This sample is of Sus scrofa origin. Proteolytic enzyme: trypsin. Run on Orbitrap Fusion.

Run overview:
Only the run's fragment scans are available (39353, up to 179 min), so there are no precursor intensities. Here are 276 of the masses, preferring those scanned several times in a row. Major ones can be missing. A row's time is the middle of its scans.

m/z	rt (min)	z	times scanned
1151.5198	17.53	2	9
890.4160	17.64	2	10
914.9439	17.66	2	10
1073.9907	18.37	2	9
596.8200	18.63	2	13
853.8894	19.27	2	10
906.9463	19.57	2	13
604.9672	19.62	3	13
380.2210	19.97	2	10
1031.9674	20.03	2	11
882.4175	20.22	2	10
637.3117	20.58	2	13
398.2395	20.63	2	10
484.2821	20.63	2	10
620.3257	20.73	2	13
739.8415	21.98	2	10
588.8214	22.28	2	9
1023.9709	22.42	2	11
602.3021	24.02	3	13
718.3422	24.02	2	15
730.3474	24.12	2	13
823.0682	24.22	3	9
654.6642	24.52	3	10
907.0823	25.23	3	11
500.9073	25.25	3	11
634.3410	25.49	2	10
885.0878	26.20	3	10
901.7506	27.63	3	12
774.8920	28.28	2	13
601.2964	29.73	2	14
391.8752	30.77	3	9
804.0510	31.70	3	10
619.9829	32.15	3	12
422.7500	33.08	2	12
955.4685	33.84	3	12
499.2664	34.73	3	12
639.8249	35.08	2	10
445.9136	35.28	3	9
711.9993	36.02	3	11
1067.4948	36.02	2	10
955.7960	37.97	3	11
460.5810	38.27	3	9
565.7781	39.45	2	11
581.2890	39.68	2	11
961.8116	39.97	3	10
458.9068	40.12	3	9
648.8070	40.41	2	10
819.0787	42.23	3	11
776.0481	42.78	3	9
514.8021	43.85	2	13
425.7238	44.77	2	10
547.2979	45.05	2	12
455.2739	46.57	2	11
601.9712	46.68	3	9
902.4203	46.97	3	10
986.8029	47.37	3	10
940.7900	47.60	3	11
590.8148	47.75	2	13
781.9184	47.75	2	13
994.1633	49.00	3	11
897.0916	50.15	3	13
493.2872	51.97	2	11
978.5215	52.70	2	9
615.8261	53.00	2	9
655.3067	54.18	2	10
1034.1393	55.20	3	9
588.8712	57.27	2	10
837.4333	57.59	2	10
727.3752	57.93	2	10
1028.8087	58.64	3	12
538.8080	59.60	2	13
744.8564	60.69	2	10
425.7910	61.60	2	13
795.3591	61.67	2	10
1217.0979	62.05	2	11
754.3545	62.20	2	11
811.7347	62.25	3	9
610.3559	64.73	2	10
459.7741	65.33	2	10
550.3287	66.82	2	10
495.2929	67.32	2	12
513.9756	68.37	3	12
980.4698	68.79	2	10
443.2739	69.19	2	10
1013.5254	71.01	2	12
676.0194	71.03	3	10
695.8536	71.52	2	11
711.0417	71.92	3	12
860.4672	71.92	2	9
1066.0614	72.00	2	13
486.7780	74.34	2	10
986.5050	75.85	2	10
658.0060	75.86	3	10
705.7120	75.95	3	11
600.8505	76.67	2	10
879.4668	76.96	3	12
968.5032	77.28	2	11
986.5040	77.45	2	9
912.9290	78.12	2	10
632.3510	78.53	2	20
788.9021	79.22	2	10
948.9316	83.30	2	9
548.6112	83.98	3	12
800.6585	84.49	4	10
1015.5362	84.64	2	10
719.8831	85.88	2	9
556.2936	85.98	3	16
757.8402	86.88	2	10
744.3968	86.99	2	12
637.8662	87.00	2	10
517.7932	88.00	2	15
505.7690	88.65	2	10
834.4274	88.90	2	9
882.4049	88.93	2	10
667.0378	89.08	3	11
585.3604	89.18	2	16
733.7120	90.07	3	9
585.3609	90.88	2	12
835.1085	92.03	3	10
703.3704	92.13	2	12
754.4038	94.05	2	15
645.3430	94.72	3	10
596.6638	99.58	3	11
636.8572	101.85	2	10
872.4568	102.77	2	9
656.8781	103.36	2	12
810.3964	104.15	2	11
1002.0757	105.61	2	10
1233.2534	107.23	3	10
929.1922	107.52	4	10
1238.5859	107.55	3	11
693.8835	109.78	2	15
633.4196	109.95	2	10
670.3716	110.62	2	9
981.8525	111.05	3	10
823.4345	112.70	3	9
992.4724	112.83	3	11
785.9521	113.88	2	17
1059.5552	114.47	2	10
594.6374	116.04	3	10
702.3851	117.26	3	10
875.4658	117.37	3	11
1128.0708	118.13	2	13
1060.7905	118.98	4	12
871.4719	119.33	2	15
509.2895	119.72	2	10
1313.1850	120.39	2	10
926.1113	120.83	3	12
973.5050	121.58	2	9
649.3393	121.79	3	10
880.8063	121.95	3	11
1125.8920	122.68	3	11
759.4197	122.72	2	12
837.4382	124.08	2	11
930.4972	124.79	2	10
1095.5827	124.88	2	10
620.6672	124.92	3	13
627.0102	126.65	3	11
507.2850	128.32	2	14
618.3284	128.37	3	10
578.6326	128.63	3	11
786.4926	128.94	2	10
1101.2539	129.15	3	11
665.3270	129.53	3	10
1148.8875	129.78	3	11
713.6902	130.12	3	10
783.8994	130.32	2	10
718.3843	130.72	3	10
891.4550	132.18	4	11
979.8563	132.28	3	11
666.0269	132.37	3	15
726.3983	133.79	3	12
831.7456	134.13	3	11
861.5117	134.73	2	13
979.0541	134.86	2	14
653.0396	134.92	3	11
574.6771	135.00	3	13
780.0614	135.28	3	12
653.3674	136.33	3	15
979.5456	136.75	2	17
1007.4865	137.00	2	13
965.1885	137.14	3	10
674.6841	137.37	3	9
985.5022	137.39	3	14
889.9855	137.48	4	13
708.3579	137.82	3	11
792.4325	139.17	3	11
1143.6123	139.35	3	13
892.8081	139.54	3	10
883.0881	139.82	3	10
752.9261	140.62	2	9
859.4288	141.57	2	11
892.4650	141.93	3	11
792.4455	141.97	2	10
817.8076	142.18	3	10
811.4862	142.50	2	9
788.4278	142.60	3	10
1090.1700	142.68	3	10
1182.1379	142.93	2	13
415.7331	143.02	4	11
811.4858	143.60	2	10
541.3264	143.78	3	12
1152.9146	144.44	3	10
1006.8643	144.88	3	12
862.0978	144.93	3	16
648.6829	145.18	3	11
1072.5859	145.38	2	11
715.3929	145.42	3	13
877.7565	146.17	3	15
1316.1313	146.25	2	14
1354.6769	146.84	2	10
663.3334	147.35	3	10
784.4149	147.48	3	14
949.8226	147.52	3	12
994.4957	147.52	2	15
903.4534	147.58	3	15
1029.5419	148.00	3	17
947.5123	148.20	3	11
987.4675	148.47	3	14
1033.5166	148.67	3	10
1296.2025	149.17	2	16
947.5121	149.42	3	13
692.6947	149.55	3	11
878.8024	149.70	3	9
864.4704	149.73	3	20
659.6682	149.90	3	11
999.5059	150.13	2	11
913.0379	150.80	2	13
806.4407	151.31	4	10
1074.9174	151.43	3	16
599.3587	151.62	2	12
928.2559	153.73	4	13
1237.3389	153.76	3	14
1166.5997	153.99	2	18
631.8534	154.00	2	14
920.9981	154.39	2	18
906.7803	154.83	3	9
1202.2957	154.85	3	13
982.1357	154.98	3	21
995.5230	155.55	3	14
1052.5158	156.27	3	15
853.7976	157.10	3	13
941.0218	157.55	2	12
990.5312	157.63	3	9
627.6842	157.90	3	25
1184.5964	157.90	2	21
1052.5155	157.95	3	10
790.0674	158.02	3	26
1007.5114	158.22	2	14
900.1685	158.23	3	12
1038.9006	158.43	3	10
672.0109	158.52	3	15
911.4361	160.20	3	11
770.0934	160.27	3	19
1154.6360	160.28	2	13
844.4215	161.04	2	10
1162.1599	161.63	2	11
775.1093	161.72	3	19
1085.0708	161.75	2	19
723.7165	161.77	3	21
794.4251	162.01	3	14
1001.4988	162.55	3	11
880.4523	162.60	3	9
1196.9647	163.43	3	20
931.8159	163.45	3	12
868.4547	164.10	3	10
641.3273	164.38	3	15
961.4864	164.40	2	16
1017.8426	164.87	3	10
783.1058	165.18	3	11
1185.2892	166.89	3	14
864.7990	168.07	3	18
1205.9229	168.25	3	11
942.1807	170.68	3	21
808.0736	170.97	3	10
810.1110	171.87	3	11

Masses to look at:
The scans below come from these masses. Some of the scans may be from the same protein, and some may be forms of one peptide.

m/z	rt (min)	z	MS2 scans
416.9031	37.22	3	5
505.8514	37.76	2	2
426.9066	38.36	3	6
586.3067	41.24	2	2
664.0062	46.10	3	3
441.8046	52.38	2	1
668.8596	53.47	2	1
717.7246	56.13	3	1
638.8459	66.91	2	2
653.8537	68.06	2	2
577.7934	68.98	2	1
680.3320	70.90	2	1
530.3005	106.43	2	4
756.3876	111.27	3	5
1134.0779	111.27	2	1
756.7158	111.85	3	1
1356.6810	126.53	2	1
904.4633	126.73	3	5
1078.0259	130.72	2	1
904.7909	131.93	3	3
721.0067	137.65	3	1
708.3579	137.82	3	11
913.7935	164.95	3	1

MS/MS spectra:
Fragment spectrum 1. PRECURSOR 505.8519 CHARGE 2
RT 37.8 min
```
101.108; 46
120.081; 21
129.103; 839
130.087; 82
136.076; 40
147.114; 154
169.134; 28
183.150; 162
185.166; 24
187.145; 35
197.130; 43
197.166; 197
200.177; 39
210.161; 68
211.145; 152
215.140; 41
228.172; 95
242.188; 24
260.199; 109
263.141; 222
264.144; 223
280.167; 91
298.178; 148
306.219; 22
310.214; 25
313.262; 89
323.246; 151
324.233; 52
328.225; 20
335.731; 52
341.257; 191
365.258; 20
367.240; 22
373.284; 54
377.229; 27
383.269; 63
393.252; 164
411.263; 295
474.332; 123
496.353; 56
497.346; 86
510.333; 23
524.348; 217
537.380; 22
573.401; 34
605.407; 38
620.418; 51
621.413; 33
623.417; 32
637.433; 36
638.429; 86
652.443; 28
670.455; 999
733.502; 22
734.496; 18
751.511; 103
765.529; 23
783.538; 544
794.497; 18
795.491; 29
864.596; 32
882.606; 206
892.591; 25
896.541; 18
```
Ions assigned: 147.114 -> y1, 260.199 -> y2, 373.284 -> y3, 474.332 -> y4, 573.401 -> y5, 670.455 -> y6, 335.731 -> y6 2+, 783.538 -> y7, 882.606 -> y8, 228.172 -> b2, 341.257 -> b3, 537.380 -> b5, 638.429 -> b6, 751.511 -> b7, 864.596 -> b8, 129.103 -> y1-H2O, 130.087 -> y1-NH3, 242.188 -> y2-H2O, 652.443 -> y6-H2O, 765.529 -> y7-H2O, 383.269 -> y7-H2O 2+, 210.161 -> b2-H2O, 211.145 -> b2-NH3, 323.246 -> b3-H2O, 324.233 -> b3-NH3, 620.418 -> b6-H2O, 733.502 -> b7-H2O, 101.108 -> a1, 200.177 -> a2, 313.262 -> a3, 497.346 -> precursor-NH3 2+, 169.134 -> internal PV-CO, 187.145 -> internal TI-CO, 197.130 -> internal PV, 215.140 -> internal TI, 280.167 -> internal PVT-H2O, 298.178 -> internal PVT, 310.214 -> internal VIP, 328.225 -> internal TII, 411.263 -> internal IPVT, 524.348 -> internal PVTII
Candidate: KVIPVTIIK
Assignment confidence: 99%
Could also be: -

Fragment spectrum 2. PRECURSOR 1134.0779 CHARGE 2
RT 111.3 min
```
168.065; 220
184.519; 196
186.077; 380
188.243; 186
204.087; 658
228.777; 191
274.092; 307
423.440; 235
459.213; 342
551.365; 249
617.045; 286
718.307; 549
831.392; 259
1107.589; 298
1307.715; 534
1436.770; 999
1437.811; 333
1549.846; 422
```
Ions assigned: 551.365 -> y4, 1107.589 -> y9, 1307.715 -> y11, 1436.770 -> y12, 1549.846 -> y13, 459.213 -> b4, 718.307 -> b6, 831.392 -> b7
Candidate: TDLEMQIESLNEELAYLKK
Assignment confidence: 90%
Could also be: -

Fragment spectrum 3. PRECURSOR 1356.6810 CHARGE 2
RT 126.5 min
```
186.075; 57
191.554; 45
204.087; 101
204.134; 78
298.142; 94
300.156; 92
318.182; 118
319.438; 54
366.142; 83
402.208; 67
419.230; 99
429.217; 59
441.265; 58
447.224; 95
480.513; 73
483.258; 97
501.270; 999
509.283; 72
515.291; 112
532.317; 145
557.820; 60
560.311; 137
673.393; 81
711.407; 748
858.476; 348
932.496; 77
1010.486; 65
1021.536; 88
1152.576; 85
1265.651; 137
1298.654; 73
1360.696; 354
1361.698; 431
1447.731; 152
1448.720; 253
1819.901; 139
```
Ions assigned: 204.134 -> y2, 501.270 -> y5, 711.407 -> y7, 858.476 -> y8, 1021.536 -> y9, 1360.696 -> y12, 1447.731 -> y13, 1819.901 -> y17, 300.156 -> b3, 447.224 -> b4, 560.311 -> b5, 673.393 -> b6, 1152.576 -> b11, 1265.651 -> b12, 483.258 -> y5-H2O, 429.217 -> b4-H2O, 932.496 -> b9-H2O, 419.230 -> a4, 532.317 -> a5, 298.142 -> internal PAE, 318.182 -> internal GFL, 1361.698 -> y12 13C
Candidate: LEGFLLGYGSN(deam)LSPNQYFPLPAEGK
Assignment confidence: 90%
Could also be: -

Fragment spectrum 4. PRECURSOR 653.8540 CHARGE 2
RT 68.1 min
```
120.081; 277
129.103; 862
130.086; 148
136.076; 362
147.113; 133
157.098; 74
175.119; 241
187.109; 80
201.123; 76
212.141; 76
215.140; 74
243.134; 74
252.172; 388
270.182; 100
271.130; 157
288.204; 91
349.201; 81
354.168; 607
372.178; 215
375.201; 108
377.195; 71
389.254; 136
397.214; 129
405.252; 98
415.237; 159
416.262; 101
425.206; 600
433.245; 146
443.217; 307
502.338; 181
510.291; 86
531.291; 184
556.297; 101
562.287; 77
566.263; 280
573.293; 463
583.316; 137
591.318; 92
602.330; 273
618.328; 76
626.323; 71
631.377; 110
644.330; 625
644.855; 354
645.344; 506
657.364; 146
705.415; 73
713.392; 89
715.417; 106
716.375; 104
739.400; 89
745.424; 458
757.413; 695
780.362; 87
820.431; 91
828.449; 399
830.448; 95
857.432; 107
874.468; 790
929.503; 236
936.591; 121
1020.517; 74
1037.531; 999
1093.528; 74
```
Ions assigned: 175.119 -> y1, 288.204 -> y2, 389.254 -> y3, 502.338 -> y4, 631.377 -> y5, 745.424 -> y6, 874.468 -> y7, 1037.531 -> y8, 583.316 -> y9 2+, 270.182 -> b2, 433.245 -> b3, 562.287 -> b4, 857.432 -> y7-NH3, 252.172 -> b2-H2O, 415.237 -> b3-H2O, 405.252 -> a3, 644.855 -> precursor-H2O 2+, 645.344 -> precursor-NH3 2+, 136.076 -> Imm-Y
Candidate: (fo)-LKYENELTLR
Assignment confidence: 90%
Could also be: -

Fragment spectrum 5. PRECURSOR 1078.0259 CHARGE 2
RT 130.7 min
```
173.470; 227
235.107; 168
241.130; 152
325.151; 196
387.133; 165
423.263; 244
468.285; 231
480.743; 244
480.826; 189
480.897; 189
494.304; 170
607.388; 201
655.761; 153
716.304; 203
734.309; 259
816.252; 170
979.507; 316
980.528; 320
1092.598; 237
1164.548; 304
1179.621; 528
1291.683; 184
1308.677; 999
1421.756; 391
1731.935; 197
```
Ions assigned: 423.263 -> y3, 494.304 -> y4, 607.388 -> y5, 979.507 -> y8, 1092.598 -> y9, 1179.621 -> y10, 1308.677 -> y11, 1421.756 -> y12, 734.309 -> b6, 716.304 -> b6-H2O, 235.107 -> internal AY
Candidate: TDLEM(ox)QIESLNEELAYLK
Assignment confidence: 90%
Could also be: -

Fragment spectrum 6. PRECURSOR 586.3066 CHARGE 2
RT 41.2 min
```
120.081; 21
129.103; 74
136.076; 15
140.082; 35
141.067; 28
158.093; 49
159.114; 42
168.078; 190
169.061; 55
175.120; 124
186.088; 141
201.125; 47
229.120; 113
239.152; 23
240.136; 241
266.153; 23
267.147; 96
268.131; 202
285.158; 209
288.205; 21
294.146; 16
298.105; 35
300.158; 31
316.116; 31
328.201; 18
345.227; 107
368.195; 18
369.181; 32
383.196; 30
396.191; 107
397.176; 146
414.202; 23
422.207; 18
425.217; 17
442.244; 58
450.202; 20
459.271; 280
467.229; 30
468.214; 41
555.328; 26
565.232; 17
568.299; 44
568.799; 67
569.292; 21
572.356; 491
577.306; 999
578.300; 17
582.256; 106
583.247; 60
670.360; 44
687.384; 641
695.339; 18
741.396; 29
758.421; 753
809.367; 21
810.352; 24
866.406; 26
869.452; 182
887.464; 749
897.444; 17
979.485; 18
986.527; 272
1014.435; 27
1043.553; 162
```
Ions assigned: 175.120 -> y1, 288.205 -> y2, 345.227 -> y3, 459.271 -> y4, 572.356 -> y5, 687.384 -> y6, 758.421 -> y7, 887.464 -> y8, 986.527 -> y9, 1043.553 -> y10, 186.088 -> b2, 285.158 -> b3, 414.202 -> b4, 328.201 -> y3-NH3, 442.244 -> y4-NH3, 555.328 -> y5-NH3, 670.360 -> y6-NH3, 741.396 -> y7-NH3, 869.452 -> y8-H2O, 168.078 -> b2-H2O, 169.061 -> b2-NH3, 267.147 -> b3-H2O, 268.131 -> b3-NH3, 396.191 -> b4-H2O, 397.176 -> b4-NH3, 467.229 -> b5-H2O, 468.214 -> b5-NH3, 582.256 -> b6-H2O, 695.339 -> b7-H2O, 866.406 -> b9-H2O, 979.485 -> b10-H2O, 158.093 -> a2, 577.306 -> precursor-H2O 2+, 201.125 -> internal VE-CO, 229.120 -> internal VE, 298.105 -> internal EAD-H2O, 300.158 -> internal VEA, 316.116 -> internal EAD
Candidate: QGVEADINGLR
Assignment confidence: 99%
Could also be: -

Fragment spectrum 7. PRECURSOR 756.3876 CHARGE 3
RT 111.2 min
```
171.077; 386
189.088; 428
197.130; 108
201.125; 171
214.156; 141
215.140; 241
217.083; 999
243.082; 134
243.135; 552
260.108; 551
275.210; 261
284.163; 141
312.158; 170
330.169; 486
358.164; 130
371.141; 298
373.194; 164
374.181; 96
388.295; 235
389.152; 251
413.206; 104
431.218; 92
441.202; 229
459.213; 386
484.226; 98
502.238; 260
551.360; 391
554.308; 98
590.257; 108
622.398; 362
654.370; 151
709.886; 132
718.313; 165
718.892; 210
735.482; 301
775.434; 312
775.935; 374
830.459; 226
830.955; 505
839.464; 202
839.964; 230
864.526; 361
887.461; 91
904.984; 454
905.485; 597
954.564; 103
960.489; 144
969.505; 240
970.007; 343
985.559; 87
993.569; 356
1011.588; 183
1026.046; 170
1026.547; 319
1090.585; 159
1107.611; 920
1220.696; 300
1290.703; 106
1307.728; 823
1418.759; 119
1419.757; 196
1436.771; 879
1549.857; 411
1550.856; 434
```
Same neutral mass as scan 2, at another charge and at about the same time. Shared peaks include scan 2's b4, b6, y4, y9, y11, y12 and y13.
Ions assigned: 275.210 -> y2, 388.295 -> y3, 551.360 -> y4, 622.398 -> y5, 735.482 -> y6, 864.526 -> y7, 993.569 -> y8, 1107.611 -> y9, 554.308 -> y9 2+, 1220.696 -> y10, 1307.728 -> y11, 654.370 -> y11 2+, 1436.771 -> y12, 718.892 -> y12 2+, 1549.857 -> y13, 775.434 -> y13 2+, 839.464 -> y14 2+, 904.984 -> y15 2+, 969.505 -> y16 2+, 1026.046 -> y17 2+, 217.083 -> b2, 330.169 -> b3, 459.213 -> b4, 590.257 -> b5, 718.313 -> b6, 1090.585 -> y9-NH3, 1290.703 -> y11-NH3, 1418.759 -> y12-H2O, 1419.757 -> y12-NH3, 709.886 -> y12-H2O 2+, 830.459 -> y14-H2O 2+, 830.955 -> y14-NH3 2+, 312.158 -> b3-H2O, 441.202 -> b4-H2O, 189.088 -> a2, 431.218 -> a4, 201.125 -> internal SL, 215.140 -> internal LE-CO, 243.135 -> internal LE, 260.108 -> internal MQ, 358.164 -> internal DLE, 371.141 -> internal EMQ-H2O, 373.194 -> internal MQI, 389.152 -> internal EMQ, 502.238 -> internal LEMQ, 775.935 -> y13 2+ 13C, 839.964 -> y14 2+ 13C, 905.485 -> y15 2+ 13C, 970.007 -> y16 2+ 13C, 1026.547 -> y17 2+ 13C, 1550.856 -> y13 13C
Candidate: TDLEMQIESLNEELAYLKK
Assignment confidence: 99%
Could also be: -

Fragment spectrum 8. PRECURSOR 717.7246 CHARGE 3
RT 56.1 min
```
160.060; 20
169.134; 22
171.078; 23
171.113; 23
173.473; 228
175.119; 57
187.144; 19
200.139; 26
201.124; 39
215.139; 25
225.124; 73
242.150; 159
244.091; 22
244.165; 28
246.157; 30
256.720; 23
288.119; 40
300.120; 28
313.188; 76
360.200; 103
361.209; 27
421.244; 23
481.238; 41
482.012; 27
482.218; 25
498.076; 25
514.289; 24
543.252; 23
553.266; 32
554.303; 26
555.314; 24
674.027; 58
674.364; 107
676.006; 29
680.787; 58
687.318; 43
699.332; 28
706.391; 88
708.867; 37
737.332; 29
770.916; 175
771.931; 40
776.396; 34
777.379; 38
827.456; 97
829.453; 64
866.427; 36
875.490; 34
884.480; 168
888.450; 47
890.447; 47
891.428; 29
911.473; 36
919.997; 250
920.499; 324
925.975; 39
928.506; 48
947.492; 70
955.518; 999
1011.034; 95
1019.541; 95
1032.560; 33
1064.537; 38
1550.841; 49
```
Ions assigned: 175.119 -> y1, 246.157 -> y2, 360.200 -> y3, 829.453 -> y7, 706.391 -> y12 2+, 770.916 -> y13 2+, 827.456 -> y14 2+, 884.480 -> y15 2+, 919.997 -> y16 2+, 955.518 -> y17 2+, 1019.541 -> y18 2+, 242.150 -> b2, 313.188 -> b3, 911.473 -> y16-NH3 2+, 1011.034 -> y18-NH3 2+, 225.124 -> b2-NH3, 481.238 -> b5-NH3, 244.091 -> internal EN, 920.499 -> y16 2+ 13C
Candidate: IQAANIENNRVVLQIDNAR
Assignment confidence: 99%
Could also be: -

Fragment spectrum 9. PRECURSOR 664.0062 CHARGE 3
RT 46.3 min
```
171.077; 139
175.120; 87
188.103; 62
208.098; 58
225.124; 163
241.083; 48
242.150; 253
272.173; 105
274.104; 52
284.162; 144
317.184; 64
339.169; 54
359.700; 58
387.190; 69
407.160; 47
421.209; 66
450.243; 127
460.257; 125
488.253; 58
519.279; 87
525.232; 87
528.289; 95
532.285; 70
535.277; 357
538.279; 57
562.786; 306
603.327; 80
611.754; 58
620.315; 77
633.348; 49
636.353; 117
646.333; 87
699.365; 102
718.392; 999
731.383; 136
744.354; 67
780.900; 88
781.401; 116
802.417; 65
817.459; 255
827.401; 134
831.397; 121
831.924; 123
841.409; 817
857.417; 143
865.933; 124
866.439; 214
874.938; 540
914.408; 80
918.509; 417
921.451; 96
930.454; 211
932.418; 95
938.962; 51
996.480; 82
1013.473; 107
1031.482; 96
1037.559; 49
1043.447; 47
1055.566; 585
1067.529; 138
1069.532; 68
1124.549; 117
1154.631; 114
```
Ions assigned: 175.120 -> y1, 272.173 -> y2, 718.392 -> y6, 359.700 -> y6 2+, 817.459 -> y7, 918.509 -> y8, 1055.566 -> y9, 528.289 -> y9 2+, 1154.631 -> y10, 699.365 -> y12 2+, 780.900 -> y13 2+, 874.938 -> y15 2+, 938.962 -> y16 2+, 242.150 -> b2, 603.327 -> y5-H2O, 1037.559 -> y9-H2O, 519.279 -> y9-H2O 2+, 865.933 -> y15-H2O 2+, 930.454 -> y16-NH3 2+, 225.124 -> b2-NH3, 284.162 -> internal VPS, 407.160 -> internal YDQ, 781.401 -> y13 2+ 13C, 866.439 -> y15-H2O 2+ 13C
Candidate: IQSTYDQVHTVPSYVPR
Assignment confidence: 99%
Could also be: -

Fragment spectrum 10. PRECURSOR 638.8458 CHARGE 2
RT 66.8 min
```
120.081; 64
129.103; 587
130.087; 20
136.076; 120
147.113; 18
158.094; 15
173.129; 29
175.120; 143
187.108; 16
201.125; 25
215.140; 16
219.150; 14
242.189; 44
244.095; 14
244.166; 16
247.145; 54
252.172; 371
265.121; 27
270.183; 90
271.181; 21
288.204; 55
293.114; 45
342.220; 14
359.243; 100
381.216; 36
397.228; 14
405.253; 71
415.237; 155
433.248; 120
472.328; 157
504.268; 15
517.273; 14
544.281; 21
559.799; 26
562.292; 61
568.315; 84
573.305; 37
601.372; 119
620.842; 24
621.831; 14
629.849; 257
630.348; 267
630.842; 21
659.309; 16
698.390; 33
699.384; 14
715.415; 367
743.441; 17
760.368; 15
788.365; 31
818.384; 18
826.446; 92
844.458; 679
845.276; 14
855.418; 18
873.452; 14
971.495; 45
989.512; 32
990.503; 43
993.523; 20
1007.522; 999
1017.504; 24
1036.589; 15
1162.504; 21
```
Ions assigned: 175.120 -> y1, 288.204 -> y2, 359.243 -> y3, 472.328 -> y4, 601.372 -> y5, 715.415 -> y6, 844.458 -> y7, 1007.522 -> y8, 504.268 -> y8 2+, 568.315 -> y9 2+, 270.183 -> b2, 433.248 -> b3, 562.292 -> b4, 989.512 -> b8, 158.094 -> y1-NH3, 271.181 -> y2-NH3, 342.220 -> y3-NH3, 698.390 -> y6-NH3, 826.446 -> y7-H2O, 990.503 -> y8-NH3, 559.799 -> y9-NH3 2+, 252.172 -> b2-H2O, 415.237 -> b3-H2O, 544.281 -> b4-H2O, 659.309 -> b5-NH3, 971.495 -> b8-H2O, 242.189 -> a2, 405.253 -> a3, 629.849 -> precursor-H2O 2+, 630.348 -> precursor-NH3 2+, 244.095 -> internal EN, 265.121 -> internal YE-CO, 293.114 -> internal YE, 136.076 -> Imm-Y
Candidate: (fo)-LKYENELALR
Assignment confidence: 90%
Could also be: -

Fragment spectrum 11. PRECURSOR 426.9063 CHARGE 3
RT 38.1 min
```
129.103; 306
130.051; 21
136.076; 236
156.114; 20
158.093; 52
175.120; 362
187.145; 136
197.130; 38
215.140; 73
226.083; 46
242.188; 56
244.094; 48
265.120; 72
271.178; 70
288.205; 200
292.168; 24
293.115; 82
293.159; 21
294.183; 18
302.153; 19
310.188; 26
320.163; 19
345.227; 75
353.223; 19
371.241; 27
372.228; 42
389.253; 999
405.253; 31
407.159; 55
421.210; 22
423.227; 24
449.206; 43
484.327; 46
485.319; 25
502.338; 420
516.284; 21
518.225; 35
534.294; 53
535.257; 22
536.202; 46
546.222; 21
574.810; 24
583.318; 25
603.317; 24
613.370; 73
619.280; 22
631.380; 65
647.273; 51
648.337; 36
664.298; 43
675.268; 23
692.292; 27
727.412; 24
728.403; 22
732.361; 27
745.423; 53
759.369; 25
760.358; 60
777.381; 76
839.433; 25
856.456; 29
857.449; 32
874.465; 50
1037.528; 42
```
Against scan 4, this peptide measures about 28.00 Da lighter. Recurring here: that scan's y2, y3, y4, y5, y6, y7, y8 and y9 2+. Moved by the same mass: scan 4's b2 to 242.188, b3 to 405.253, b4 to 534.294.
Ions assigned: 175.120 -> y1, 288.205 -> y2, 389.253 -> y3, 502.338 -> y4, 631.380 -> y5, 745.423 -> y6, 874.465 -> y7, 1037.528 -> y8, 583.318 -> y9 2+, 242.188 -> b2, 405.253 -> b3, 534.294 -> b4, 648.337 -> b5, 777.381 -> b6, 158.093 -> y1-NH3, 271.178 -> y2-NH3, 371.241 -> y3-H2O, 372.228 -> y3-NH3, 484.327 -> y4-H2O, 613.370 -> y5-H2O, 727.412 -> y6-H2O, 728.403 -> y6-NH3, 856.456 -> y7-H2O, 857.449 -> y7-NH3, 516.284 -> b4-H2O, 759.369 -> b6-H2O, 760.358 -> b6-NH3, 187.145 -> internal LT-CO, 197.130 -> internal LT-H2O, 215.140 -> internal LT, 226.083 -> internal EN-H2O, 244.094 -> internal EN, 265.120 -> internal YE-CO, 292.168 -> internal KY, 293.115 -> internal YE, 407.159 -> internal YEN, 421.210 -> internal KYE, 535.257 -> internal KYEN, 536.202 -> internal YENE, 136.076 -> Imm-Y
Candidate: LKYENELTLR
Assignment confidence: 99%
Could also be: -

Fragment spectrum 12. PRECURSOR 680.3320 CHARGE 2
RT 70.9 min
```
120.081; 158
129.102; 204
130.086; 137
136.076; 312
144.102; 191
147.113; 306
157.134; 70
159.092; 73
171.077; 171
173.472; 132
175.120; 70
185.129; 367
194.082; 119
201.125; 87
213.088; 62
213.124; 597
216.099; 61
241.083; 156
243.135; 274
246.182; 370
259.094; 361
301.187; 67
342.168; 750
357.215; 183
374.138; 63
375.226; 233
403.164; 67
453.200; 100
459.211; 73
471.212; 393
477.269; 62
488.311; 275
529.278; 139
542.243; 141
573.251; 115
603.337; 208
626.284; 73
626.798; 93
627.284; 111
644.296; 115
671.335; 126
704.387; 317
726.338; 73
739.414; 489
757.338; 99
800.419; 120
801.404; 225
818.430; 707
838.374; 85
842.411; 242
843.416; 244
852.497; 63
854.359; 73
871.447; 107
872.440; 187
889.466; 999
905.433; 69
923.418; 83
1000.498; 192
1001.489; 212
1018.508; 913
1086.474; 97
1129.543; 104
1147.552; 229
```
Ions assigned: 147.113 -> y1, 246.182 -> y2, 375.226 -> y3, 488.311 -> y4, 603.337 -> y5, 704.387 -> y6, 818.430 -> y7, 889.466 -> y8, 1018.508 -> y9, 1147.552 -> y10, 213.124 -> b2, 342.168 -> b3, 471.212 -> b4, 542.243 -> b5, 757.338 -> b7, 129.102 -> y1-H2O, 130.086 -> y1-NH3, 357.215 -> y3-H2O, 800.419 -> y7-H2O, 801.404 -> y7-NH3, 872.440 -> y8-NH3, 1000.498 -> y9-H2O, 1001.489 -> y9-NH3, 1129.543 -> y10-H2O, 453.200 -> b4-H2O, 854.359 -> b8-H2O, 185.129 -> a2, 671.335 -> precursor-H2O 2+, 216.099 -> internal NT, 241.083 -> internal EE-H2O, 243.135 -> internal LE, 259.094 -> internal EE, 459.211 -> internal TDLE
Candidate: (fo)-ALEEANTDLEVK
Assignment confidence: 90%
Could also be: -

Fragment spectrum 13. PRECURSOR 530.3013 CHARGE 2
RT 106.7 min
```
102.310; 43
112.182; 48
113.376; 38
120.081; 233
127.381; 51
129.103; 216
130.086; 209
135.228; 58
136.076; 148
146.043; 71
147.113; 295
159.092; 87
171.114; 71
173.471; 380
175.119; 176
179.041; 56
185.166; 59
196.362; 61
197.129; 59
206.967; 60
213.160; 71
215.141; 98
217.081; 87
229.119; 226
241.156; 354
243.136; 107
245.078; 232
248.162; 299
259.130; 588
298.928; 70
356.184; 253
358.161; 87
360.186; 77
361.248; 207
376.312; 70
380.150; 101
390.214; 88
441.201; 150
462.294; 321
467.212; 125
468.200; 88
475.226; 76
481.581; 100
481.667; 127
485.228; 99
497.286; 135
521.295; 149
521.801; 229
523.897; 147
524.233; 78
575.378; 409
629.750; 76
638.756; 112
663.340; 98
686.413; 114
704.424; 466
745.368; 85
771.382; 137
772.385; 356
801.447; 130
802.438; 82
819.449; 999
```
Ions assigned: 147.113 -> y1, 248.162 -> y2, 361.248 -> y3, 462.294 -> y4, 575.378 -> y5, 704.424 -> y6, 819.449 -> y7, 241.156 -> b2, 356.184 -> b3, 485.228 -> b4, 129.103 -> y1-H2O, 130.086 -> y1-NH3, 686.413 -> y6-H2O, 467.212 -> b4-H2O, 213.160 -> a2, 521.295 -> precursor-H2O 2+, 197.129 -> internal LT-H2O, 215.141 -> internal LT, 217.081 -> internal DE-CO, 229.119 -> internal LD, 243.136 -> internal EL, 245.078 -> internal DE, 358.161 -> internal LDE
Candidate: (fo)-VLDELTLTK
Assignment confidence: 80%
Could also be: -

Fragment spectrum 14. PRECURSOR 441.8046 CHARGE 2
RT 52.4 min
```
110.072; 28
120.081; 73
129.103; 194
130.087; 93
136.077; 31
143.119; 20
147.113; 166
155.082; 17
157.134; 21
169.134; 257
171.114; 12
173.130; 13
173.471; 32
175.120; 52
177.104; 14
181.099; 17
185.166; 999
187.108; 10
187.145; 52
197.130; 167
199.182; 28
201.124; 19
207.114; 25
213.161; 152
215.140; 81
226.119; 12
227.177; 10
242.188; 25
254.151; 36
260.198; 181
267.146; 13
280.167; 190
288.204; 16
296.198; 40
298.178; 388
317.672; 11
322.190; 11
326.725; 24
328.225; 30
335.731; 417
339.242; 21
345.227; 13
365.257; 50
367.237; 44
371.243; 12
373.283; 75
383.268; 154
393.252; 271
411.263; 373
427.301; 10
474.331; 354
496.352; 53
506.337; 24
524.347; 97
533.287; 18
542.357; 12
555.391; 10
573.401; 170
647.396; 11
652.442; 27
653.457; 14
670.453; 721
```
Relative to scan 1, the neutral mass is about 128.09 Da lighter. Shared peaks include scan 1's y1, y2, y3, y4, y5, y6 and y6 2+. Shifted by that mass: scan 1's b3 to 213.161 (b2 here).
Ions assigned: 147.113 -> y1, 260.198 -> y2, 373.283 -> y3, 474.331 -> y4, 573.401 -> y5, 670.453 -> y6, 335.731 -> y6 2+, 213.161 -> b2, 129.103 -> y1-H2O, 130.087 -> y1-NH3, 242.188 -> y2-H2O, 555.391 -> y5-H2O, 652.442 -> y6-H2O, 326.725 -> y6-H2O 2+, 383.268 -> y7-H2O 2+, 185.166 -> a2, 169.134 -> internal PV-CO, 173.130 -> internal VT-CO, 187.145 -> internal TI-CO, 197.130 -> internal PV, 199.182 -> internal II-CO, 201.124 -> internal VT, 215.140 -> internal TI, 227.177 -> internal II, 280.167 -> internal PVT-H2O, 298.178 -> internal PVT, 328.225 -> internal TII, 411.263 -> internal IPVT, 524.347 -> internal PVTII
Candidate: VIPVTIIK
Assignment confidence: 99%
Could also be: -

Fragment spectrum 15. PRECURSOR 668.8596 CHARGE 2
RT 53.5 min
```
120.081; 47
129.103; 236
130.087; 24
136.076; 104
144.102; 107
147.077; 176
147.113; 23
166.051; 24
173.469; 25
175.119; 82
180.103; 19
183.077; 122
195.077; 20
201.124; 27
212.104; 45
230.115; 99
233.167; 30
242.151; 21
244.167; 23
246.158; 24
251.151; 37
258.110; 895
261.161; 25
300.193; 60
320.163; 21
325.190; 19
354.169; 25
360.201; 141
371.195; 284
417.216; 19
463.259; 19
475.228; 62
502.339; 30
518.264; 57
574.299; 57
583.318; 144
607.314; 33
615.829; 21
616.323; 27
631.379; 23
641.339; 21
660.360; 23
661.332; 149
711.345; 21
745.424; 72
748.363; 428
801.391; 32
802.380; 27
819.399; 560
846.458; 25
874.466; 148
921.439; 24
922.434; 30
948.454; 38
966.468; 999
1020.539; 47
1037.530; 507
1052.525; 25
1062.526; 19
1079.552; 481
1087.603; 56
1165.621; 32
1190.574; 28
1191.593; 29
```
Ions assigned: -
Candidate: unidentified

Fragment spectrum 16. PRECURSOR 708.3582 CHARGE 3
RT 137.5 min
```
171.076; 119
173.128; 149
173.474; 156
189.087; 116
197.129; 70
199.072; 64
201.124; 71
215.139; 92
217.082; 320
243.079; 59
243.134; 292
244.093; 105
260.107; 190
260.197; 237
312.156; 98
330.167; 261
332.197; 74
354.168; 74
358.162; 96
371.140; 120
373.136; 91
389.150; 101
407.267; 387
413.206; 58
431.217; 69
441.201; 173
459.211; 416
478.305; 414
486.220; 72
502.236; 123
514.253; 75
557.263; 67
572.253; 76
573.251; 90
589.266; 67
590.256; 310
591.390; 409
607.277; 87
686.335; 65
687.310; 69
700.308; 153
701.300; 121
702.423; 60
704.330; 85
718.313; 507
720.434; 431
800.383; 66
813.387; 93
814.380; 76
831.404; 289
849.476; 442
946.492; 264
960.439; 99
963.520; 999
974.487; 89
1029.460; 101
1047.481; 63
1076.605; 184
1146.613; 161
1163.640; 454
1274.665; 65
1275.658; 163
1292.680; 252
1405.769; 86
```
Ions assigned: 260.197 -> y2, 407.267 -> y3, 478.305 -> y4, 591.390 -> y5, 720.434 -> y6, 849.476 -> y7, 963.520 -> y8, 1076.605 -> y9, 1163.640 -> y10, 1292.680 -> y11, 1405.769 -> y12, 217.082 -> b2, 330.167 -> b3, 459.211 -> b4, 590.256 -> b5, 718.313 -> b6, 831.404 -> b7, 960.439 -> b8, 1047.481 -> b9, 702.423 -> y6-H2O, 946.492 -> y8-NH3, 1146.613 -> y10-NH3, 1274.665 -> y11-H2O, 1275.658 -> y11-NH3, 199.072 -> b2-H2O, 312.156 -> b3-H2O, 441.201 -> b4-H2O, 700.308 -> b6-H2O, 813.387 -> b7-H2O, 1029.460 -> b9-H2O, 189.087 -> a2, 431.217 -> a4, 173.128 -> internal SL-CO, 201.124 -> internal SL, 215.139 -> internal LE-CO, 243.134 -> internal LE, 244.093 -> internal NE, 260.107 -> internal MQ, 332.197 -> internal LAF, 358.162 -> internal DLE, 371.140 -> internal EMQ-H2O, 373.136 -> internal NEE, 389.150 -> internal EMQ, 486.220 -> internal LNEE, 502.236 -> internal LEMQ
Candidate: TDLEMQIESLNEELAFLK
Assignment confidence: 99%
Could also be: -

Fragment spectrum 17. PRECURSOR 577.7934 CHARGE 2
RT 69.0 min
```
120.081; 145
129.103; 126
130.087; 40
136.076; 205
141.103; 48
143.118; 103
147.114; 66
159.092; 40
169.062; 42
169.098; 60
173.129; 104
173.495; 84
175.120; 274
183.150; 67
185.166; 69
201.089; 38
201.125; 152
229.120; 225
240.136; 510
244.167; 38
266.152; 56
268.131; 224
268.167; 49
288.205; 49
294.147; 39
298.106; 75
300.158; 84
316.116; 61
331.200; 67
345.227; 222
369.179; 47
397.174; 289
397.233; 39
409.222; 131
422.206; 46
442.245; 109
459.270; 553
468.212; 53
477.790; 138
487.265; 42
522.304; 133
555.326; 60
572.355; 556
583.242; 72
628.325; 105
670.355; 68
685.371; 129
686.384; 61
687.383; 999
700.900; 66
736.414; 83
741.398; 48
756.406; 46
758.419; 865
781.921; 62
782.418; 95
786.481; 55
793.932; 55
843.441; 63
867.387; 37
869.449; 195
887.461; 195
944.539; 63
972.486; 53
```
Against scan 6, the neutral mass is about 17.03 Da lighter. Recurring here: that scan's y1, y2, y3, y4, y5, y6, y7 and y8. Shifted by that mass: scan 6's b2 to 169.062, b3 to 268.131, b4 to 397.174.
Ions assigned: 175.120 -> y1, 288.205 -> y2, 345.227 -> y3, 459.270 -> y4, 572.355 -> y5, 687.383 -> y6, 758.419 -> y7, 887.461 -> y8, 169.062 -> b2, 268.131 -> b3, 397.174 -> b4, 468.212 -> b5, 583.242 -> b6, 867.387 -> b9, 442.245 -> y4-NH3, 555.326 -> y5-NH3, 670.355 -> y6-NH3, 741.398 -> y7-NH3, 869.449 -> y8-H2O, 240.136 -> a3, 369.179 -> a4, 201.089 -> internal EA, 201.125 -> internal VE-CO, 229.120 -> internal VE, 298.106 -> internal EAD-H2O, 300.158 -> internal VEA, 316.116 -> internal EAD
Candidate: (pyro)-QGVEADINGLR
Assignment confidence: 99%
Could also be: -

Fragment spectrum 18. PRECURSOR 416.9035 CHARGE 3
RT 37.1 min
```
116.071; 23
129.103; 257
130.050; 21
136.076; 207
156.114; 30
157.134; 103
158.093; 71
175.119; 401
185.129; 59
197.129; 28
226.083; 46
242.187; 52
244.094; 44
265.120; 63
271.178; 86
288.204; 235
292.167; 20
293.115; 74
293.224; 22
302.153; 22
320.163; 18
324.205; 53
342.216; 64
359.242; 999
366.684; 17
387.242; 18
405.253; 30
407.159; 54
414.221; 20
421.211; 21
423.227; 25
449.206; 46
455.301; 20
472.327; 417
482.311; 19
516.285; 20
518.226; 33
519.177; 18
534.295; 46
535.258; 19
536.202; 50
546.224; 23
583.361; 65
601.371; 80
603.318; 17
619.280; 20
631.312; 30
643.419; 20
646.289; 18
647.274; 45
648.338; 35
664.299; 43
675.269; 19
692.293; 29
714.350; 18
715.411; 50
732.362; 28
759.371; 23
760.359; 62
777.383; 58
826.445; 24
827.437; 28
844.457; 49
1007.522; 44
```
Compared with scan 10, the neutral mass is about 27.99 Da lighter. The peaks in common include scan 10's y1, y2, y3, y4, y5, y6, y7 and y8. Moved by the same mass: that scan's b2 to 242.187, b3 to 405.253, b4 to 534.295.
Ions assigned: 175.119 -> y1, 288.204 -> y2, 359.242 -> y3, 472.327 -> y4, 601.371 -> y5, 715.411 -> y6, 844.457 -> y7, 1007.522 -> y8, 242.187 -> b2, 405.253 -> b3, 534.295 -> b4, 648.338 -> b5, 777.383 -> b6, 158.093 -> y1-NH3, 271.178 -> y2-NH3, 342.216 -> y3-NH3, 455.301 -> y4-NH3, 583.361 -> y5-H2O, 826.445 -> y7-H2O, 827.437 -> y7-NH3, 414.221 -> y7-NH3 2+, 387.242 -> b3-H2O, 516.285 -> b4-H2O, 631.312 -> b5-NH3, 759.371 -> b6-H2O, 760.359 -> b6-NH3, 157.134 -> internal LA-CO, 185.129 -> internal LA, 226.083 -> internal EN-H2O, 244.094 -> internal EN, 265.120 -> internal YE-CO, 292.167 -> internal KY, 293.115 -> internal YE, 407.159 -> internal YEN, 421.211 -> internal KYE, 536.202 -> internal YENE, 136.076 -> Imm-Y
Candidate: LKYENELALR
Assignment confidence: 98%
Could also be: -

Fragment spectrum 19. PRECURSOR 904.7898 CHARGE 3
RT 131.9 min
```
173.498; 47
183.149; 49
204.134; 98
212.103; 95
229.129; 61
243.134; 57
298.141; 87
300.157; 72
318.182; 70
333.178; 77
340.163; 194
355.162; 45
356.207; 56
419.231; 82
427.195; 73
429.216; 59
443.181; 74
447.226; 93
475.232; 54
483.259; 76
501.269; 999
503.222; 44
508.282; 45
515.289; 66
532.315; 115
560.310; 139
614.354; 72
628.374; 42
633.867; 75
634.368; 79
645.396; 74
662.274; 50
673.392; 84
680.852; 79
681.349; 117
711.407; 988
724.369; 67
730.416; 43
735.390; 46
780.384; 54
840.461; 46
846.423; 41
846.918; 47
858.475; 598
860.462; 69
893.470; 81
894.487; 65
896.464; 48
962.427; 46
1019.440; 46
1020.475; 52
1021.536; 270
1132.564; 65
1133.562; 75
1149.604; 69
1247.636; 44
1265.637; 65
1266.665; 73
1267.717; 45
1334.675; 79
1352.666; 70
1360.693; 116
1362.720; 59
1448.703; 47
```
Same neutral mass as scan 3, at another charge, but 5 min later. The peaks in common include scan 3's b6, b12, y2, y5, y7, y8, y9 and y12.
Ions assigned: 204.134 -> y2, 333.178 -> y3, 501.269 -> y5, 614.354 -> y6, 711.407 -> y7, 356.207 -> y7 2+, 858.475 -> y8, 1021.536 -> y9, 1149.604 -> y10, 1360.693 -> y12, 680.852 -> y12 2+, 724.369 -> y13 2+, 243.134 -> b2, 300.157 -> b3, 447.226 -> b4, 560.310 -> b5, 673.392 -> b6, 730.416 -> b7, 893.470 -> b8, 1265.637 -> b12, 1352.666 -> b13, 483.259 -> y5-H2O, 840.461 -> y8-H2O, 1132.564 -> y10-NH3, 429.216 -> b4-H2O, 1247.636 -> b12-H2O, 1334.675 -> b13-H2O, 419.231 -> a4, 532.315 -> a5, 645.396 -> a6, 212.103 -> internal PN, 298.141 -> internal PAE, 318.182 -> internal GFL, 340.163 -> internal PNQ, 355.162 -> internal PAEG, 427.195 -> internal SPNQ, 508.282 -> internal PLPAE, 681.349 -> y12 2+ 13C, 1133.562 -> y10-NH3 13C
Candidate: LEGFLLGYGSN(deam)LSPNQYFPLPAEGK
Assignment confidence: 95%
Could also be: -

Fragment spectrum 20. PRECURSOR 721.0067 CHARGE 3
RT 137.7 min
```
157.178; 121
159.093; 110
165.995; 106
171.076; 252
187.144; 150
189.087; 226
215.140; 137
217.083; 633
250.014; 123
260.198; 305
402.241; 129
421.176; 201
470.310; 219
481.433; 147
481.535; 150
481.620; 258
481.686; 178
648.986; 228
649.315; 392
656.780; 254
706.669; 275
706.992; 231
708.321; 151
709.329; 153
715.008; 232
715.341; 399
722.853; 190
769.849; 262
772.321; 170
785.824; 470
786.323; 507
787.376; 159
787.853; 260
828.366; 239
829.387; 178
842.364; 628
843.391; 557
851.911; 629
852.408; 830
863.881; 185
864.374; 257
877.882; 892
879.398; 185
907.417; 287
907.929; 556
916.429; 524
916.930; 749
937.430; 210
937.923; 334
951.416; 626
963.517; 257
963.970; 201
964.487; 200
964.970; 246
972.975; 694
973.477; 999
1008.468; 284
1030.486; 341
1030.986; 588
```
Ions assigned: 260.198 -> y2, 963.517 -> y8, 851.911 -> y14 2+, 916.429 -> y15 2+, 972.975 -> y16 2+, 648.986 -> y16 3+, 1030.486 -> y17 2+, 217.083 -> b2, 843.391 -> y14-NH3 2+, 907.417 -> y15-H2O 2+, 963.970 -> y16-H2O 2+, 189.087 -> a2, 715.008 -> precursor-H2O 3+, 649.315 -> y16 3+ 13C, 715.341 -> precursor-H2O 3+ 13C, 852.408 -> y14 2+ 13C, 916.930 -> y15 2+ 13C, 973.477 -> y16 2+ 13C, 1030.986 -> y17 2+ 13C
Candidate: TDLEMQIESLNEELAFLK, carrying a calcium ion in place of two protons (+37.947 Da) at an undetermined site
Assignment confidence: 40%
Could also be: -

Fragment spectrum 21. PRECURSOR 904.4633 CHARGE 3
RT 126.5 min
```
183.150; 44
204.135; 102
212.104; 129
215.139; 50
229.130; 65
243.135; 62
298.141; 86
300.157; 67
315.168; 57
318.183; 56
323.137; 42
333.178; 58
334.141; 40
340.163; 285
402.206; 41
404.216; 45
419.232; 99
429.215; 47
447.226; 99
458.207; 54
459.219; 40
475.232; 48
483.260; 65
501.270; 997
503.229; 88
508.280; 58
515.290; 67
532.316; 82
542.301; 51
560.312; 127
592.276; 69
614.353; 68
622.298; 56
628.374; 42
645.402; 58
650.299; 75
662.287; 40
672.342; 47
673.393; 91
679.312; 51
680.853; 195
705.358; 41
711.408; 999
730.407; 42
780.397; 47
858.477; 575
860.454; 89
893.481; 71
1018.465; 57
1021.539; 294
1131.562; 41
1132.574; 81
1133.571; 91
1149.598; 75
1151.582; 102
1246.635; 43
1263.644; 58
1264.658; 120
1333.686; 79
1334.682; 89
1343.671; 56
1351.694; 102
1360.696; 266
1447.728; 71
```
Relative to scan 3, the neutral mass is about 0.98 Da lighter. Shared peaks include scan 3's b6, y2, y5, y7, y8, y9, y12 and y13. Moved by the same mass: scan 3's b11 to 1151.582, b12 to 1264.658.
Ions assigned: 204.135 -> y2, 333.178 -> y3, 404.216 -> y4, 501.270 -> y5, 614.353 -> y6, 711.408 -> y7, 858.477 -> y8, 1021.539 -> y9, 1149.598 -> y10, 1263.644 -> y11, 1360.696 -> y12, 680.853 -> y12 2+, 1447.728 -> y13, 243.135 -> b2, 300.157 -> b3, 447.226 -> b4, 560.312 -> b5, 673.393 -> b6, 893.481 -> b8, 1151.582 -> b11, 1264.658 -> b12, 1351.694 -> b13, 315.168 -> y3-H2O, 483.260 -> y5-H2O, 1132.574 -> y10-NH3, 1343.671 -> y12-NH3, 672.342 -> y12-NH3 2+, 429.215 -> b4-H2O, 542.301 -> b5-H2O, 1133.571 -> b11-H2O, 1333.686 -> b13-H2O, 215.139 -> a2, 419.232 -> a4, 532.316 -> a5, 645.402 -> a6, 212.104 -> internal PN, 298.141 -> internal PAE, 318.183 -> internal GFL, 334.141 -> internal EGF, 340.163 -> internal PNQ, 503.229 -> internal PNQY, 508.280 -> internal PLPAE, 650.299 -> internal PNQYF, 1334.682 -> b13-H2O 13C
Candidate: LEGFLLGYGSNLSPNQYFPLPAEGK
Assignment confidence: 99%
Could also be: -

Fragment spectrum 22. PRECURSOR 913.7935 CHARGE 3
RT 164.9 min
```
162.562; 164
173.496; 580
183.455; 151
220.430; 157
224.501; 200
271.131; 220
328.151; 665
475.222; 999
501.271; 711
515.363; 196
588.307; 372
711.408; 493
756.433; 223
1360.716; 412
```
Ions assigned: 501.271 -> y5, 711.408 -> y7, 271.131 -> b2, 328.151 -> b3, 475.222 -> b4, 588.307 -> b5
Candidate: (fo)-LEGFLLGYGSNLSPNQYFPLPAEGK
Assignment confidence: 40%
Could also be: -

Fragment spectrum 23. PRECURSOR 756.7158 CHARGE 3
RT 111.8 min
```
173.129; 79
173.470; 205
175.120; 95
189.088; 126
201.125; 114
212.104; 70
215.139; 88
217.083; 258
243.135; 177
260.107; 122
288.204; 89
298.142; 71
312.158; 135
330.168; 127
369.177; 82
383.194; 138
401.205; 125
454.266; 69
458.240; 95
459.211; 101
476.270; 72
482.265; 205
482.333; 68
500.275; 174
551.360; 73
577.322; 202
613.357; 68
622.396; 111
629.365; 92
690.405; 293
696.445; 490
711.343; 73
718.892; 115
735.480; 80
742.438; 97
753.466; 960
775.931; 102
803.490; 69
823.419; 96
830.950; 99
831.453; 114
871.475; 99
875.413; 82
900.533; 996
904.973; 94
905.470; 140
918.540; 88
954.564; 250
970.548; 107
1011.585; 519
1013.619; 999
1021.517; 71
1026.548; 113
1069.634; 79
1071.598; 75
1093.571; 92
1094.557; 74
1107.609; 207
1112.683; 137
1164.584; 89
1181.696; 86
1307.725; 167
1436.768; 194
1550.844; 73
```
Against scan 2, the neutral mass is about 0.98 Da heavier. Shared peaks include that scan's b4, y4, y9, y11 and y12.
Ions assigned: 551.360 -> y4, 622.396 -> y5, 735.480 -> y6, 1107.609 -> y9, 1307.725 -> y11, 1436.768 -> y12, 718.892 -> y12 2+, 905.470 -> y15 2+, 1026.548 -> y17 2+, 217.083 -> b2, 330.168 -> b3, 459.211 -> b4, 830.950 -> y14-H2O 2+, 312.158 -> b3-H2O, 189.088 -> a2, 831.453 -> y14-H2O 2+ 13C
Candidate: TDLEMQ(deam)IESLNEELAYLKK
Assignment confidence: 70%
Could also be: -

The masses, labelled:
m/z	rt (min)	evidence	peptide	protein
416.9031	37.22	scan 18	LKYENELALR	a variant or close relative of KRT19
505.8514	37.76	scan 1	KVIPVTIIK	ABI3BP
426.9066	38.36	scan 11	LKYENELTLR	KRT19 (or a close relative)
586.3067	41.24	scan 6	QGVEADINGLR	a variant or close relative of KRT19
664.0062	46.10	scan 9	IQSTYDQVHTVPSYVPR	ABI3BP
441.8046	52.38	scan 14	VIPVTIIK	ABI3BP
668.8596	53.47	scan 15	unknown	-
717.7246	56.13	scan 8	IQAANIENNRVVLQIDNAR	KRT19 (or a close relative)
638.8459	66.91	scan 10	(fo)-LKYENELALR	a variant or close relative of KRT19
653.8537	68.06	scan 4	(fo)-LKYENELTLR	KRT19 (or a close relative)
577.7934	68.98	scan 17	(pyro)-QGVEADINGLR	a variant or close relative of KRT19
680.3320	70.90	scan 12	(fo)-ALEEANTDLEVK	KRT19 (or a close relative)
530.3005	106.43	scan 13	(fo)-VLDELTLTK (uncertain)	KRT19 (or a close relative), if the peptide is right
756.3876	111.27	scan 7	TDLEMQIESLNEELAYLKK	a variant or close relative of KRT19
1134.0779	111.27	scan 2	TDLEMQIESLNEELAYLKK	a variant or close relative of KRT19
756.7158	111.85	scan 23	TDLEMQ(deam)IESLNEELAYLKK (uncertain)	a variant or close relative of KRT19, if the peptide is right
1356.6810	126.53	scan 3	LEGFLLGYGSN(deam)LSPNQYFPLPAEGK	ABI3BP
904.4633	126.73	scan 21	LEGFLLGYGSNLSPNQYFPLPAEGK	ABI3BP
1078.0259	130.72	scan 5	TDLEM(ox)QIESLNEELAYLK	a variant or close relative of KRT19
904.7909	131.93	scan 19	LEGFLLGYGSN(deam)LSPNQYFPLPAEGK	ABI3BP
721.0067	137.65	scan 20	TDLEMQIESLNEELAFLK with a calcium ion in place of two protons (+37.947 Da) (unlocalised) (only a guess)	KRT19 (or a close relative), if the peptide is right
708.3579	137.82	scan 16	TDLEMQIESLNEELAFLK	KRT19 (or a close relative)
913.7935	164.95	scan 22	(fo)-LEGFLLGYGSNLSPNQYFPLPAEGK (only a guess)	ABI3BP, if the peptide is right

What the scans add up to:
- Scans 1, 3, 9, 14, 19 and 21: 4 peptides of ABI family member 3 binding protein (ABI3BP, A0A8D1C1Z1). These scans cover residues 56-80 and 223-248 of its 1668 residues. Scan 22 may belong here too.
- Scans 2, 4, 5, 6, 7, 8, 10, 11, 12, 16, 17 and 18: 8 peptides of Keratin 19 (KRT19, A0A8D1DHP1) or of its close relatives. Scans 13, 20 and 23 may belong here too.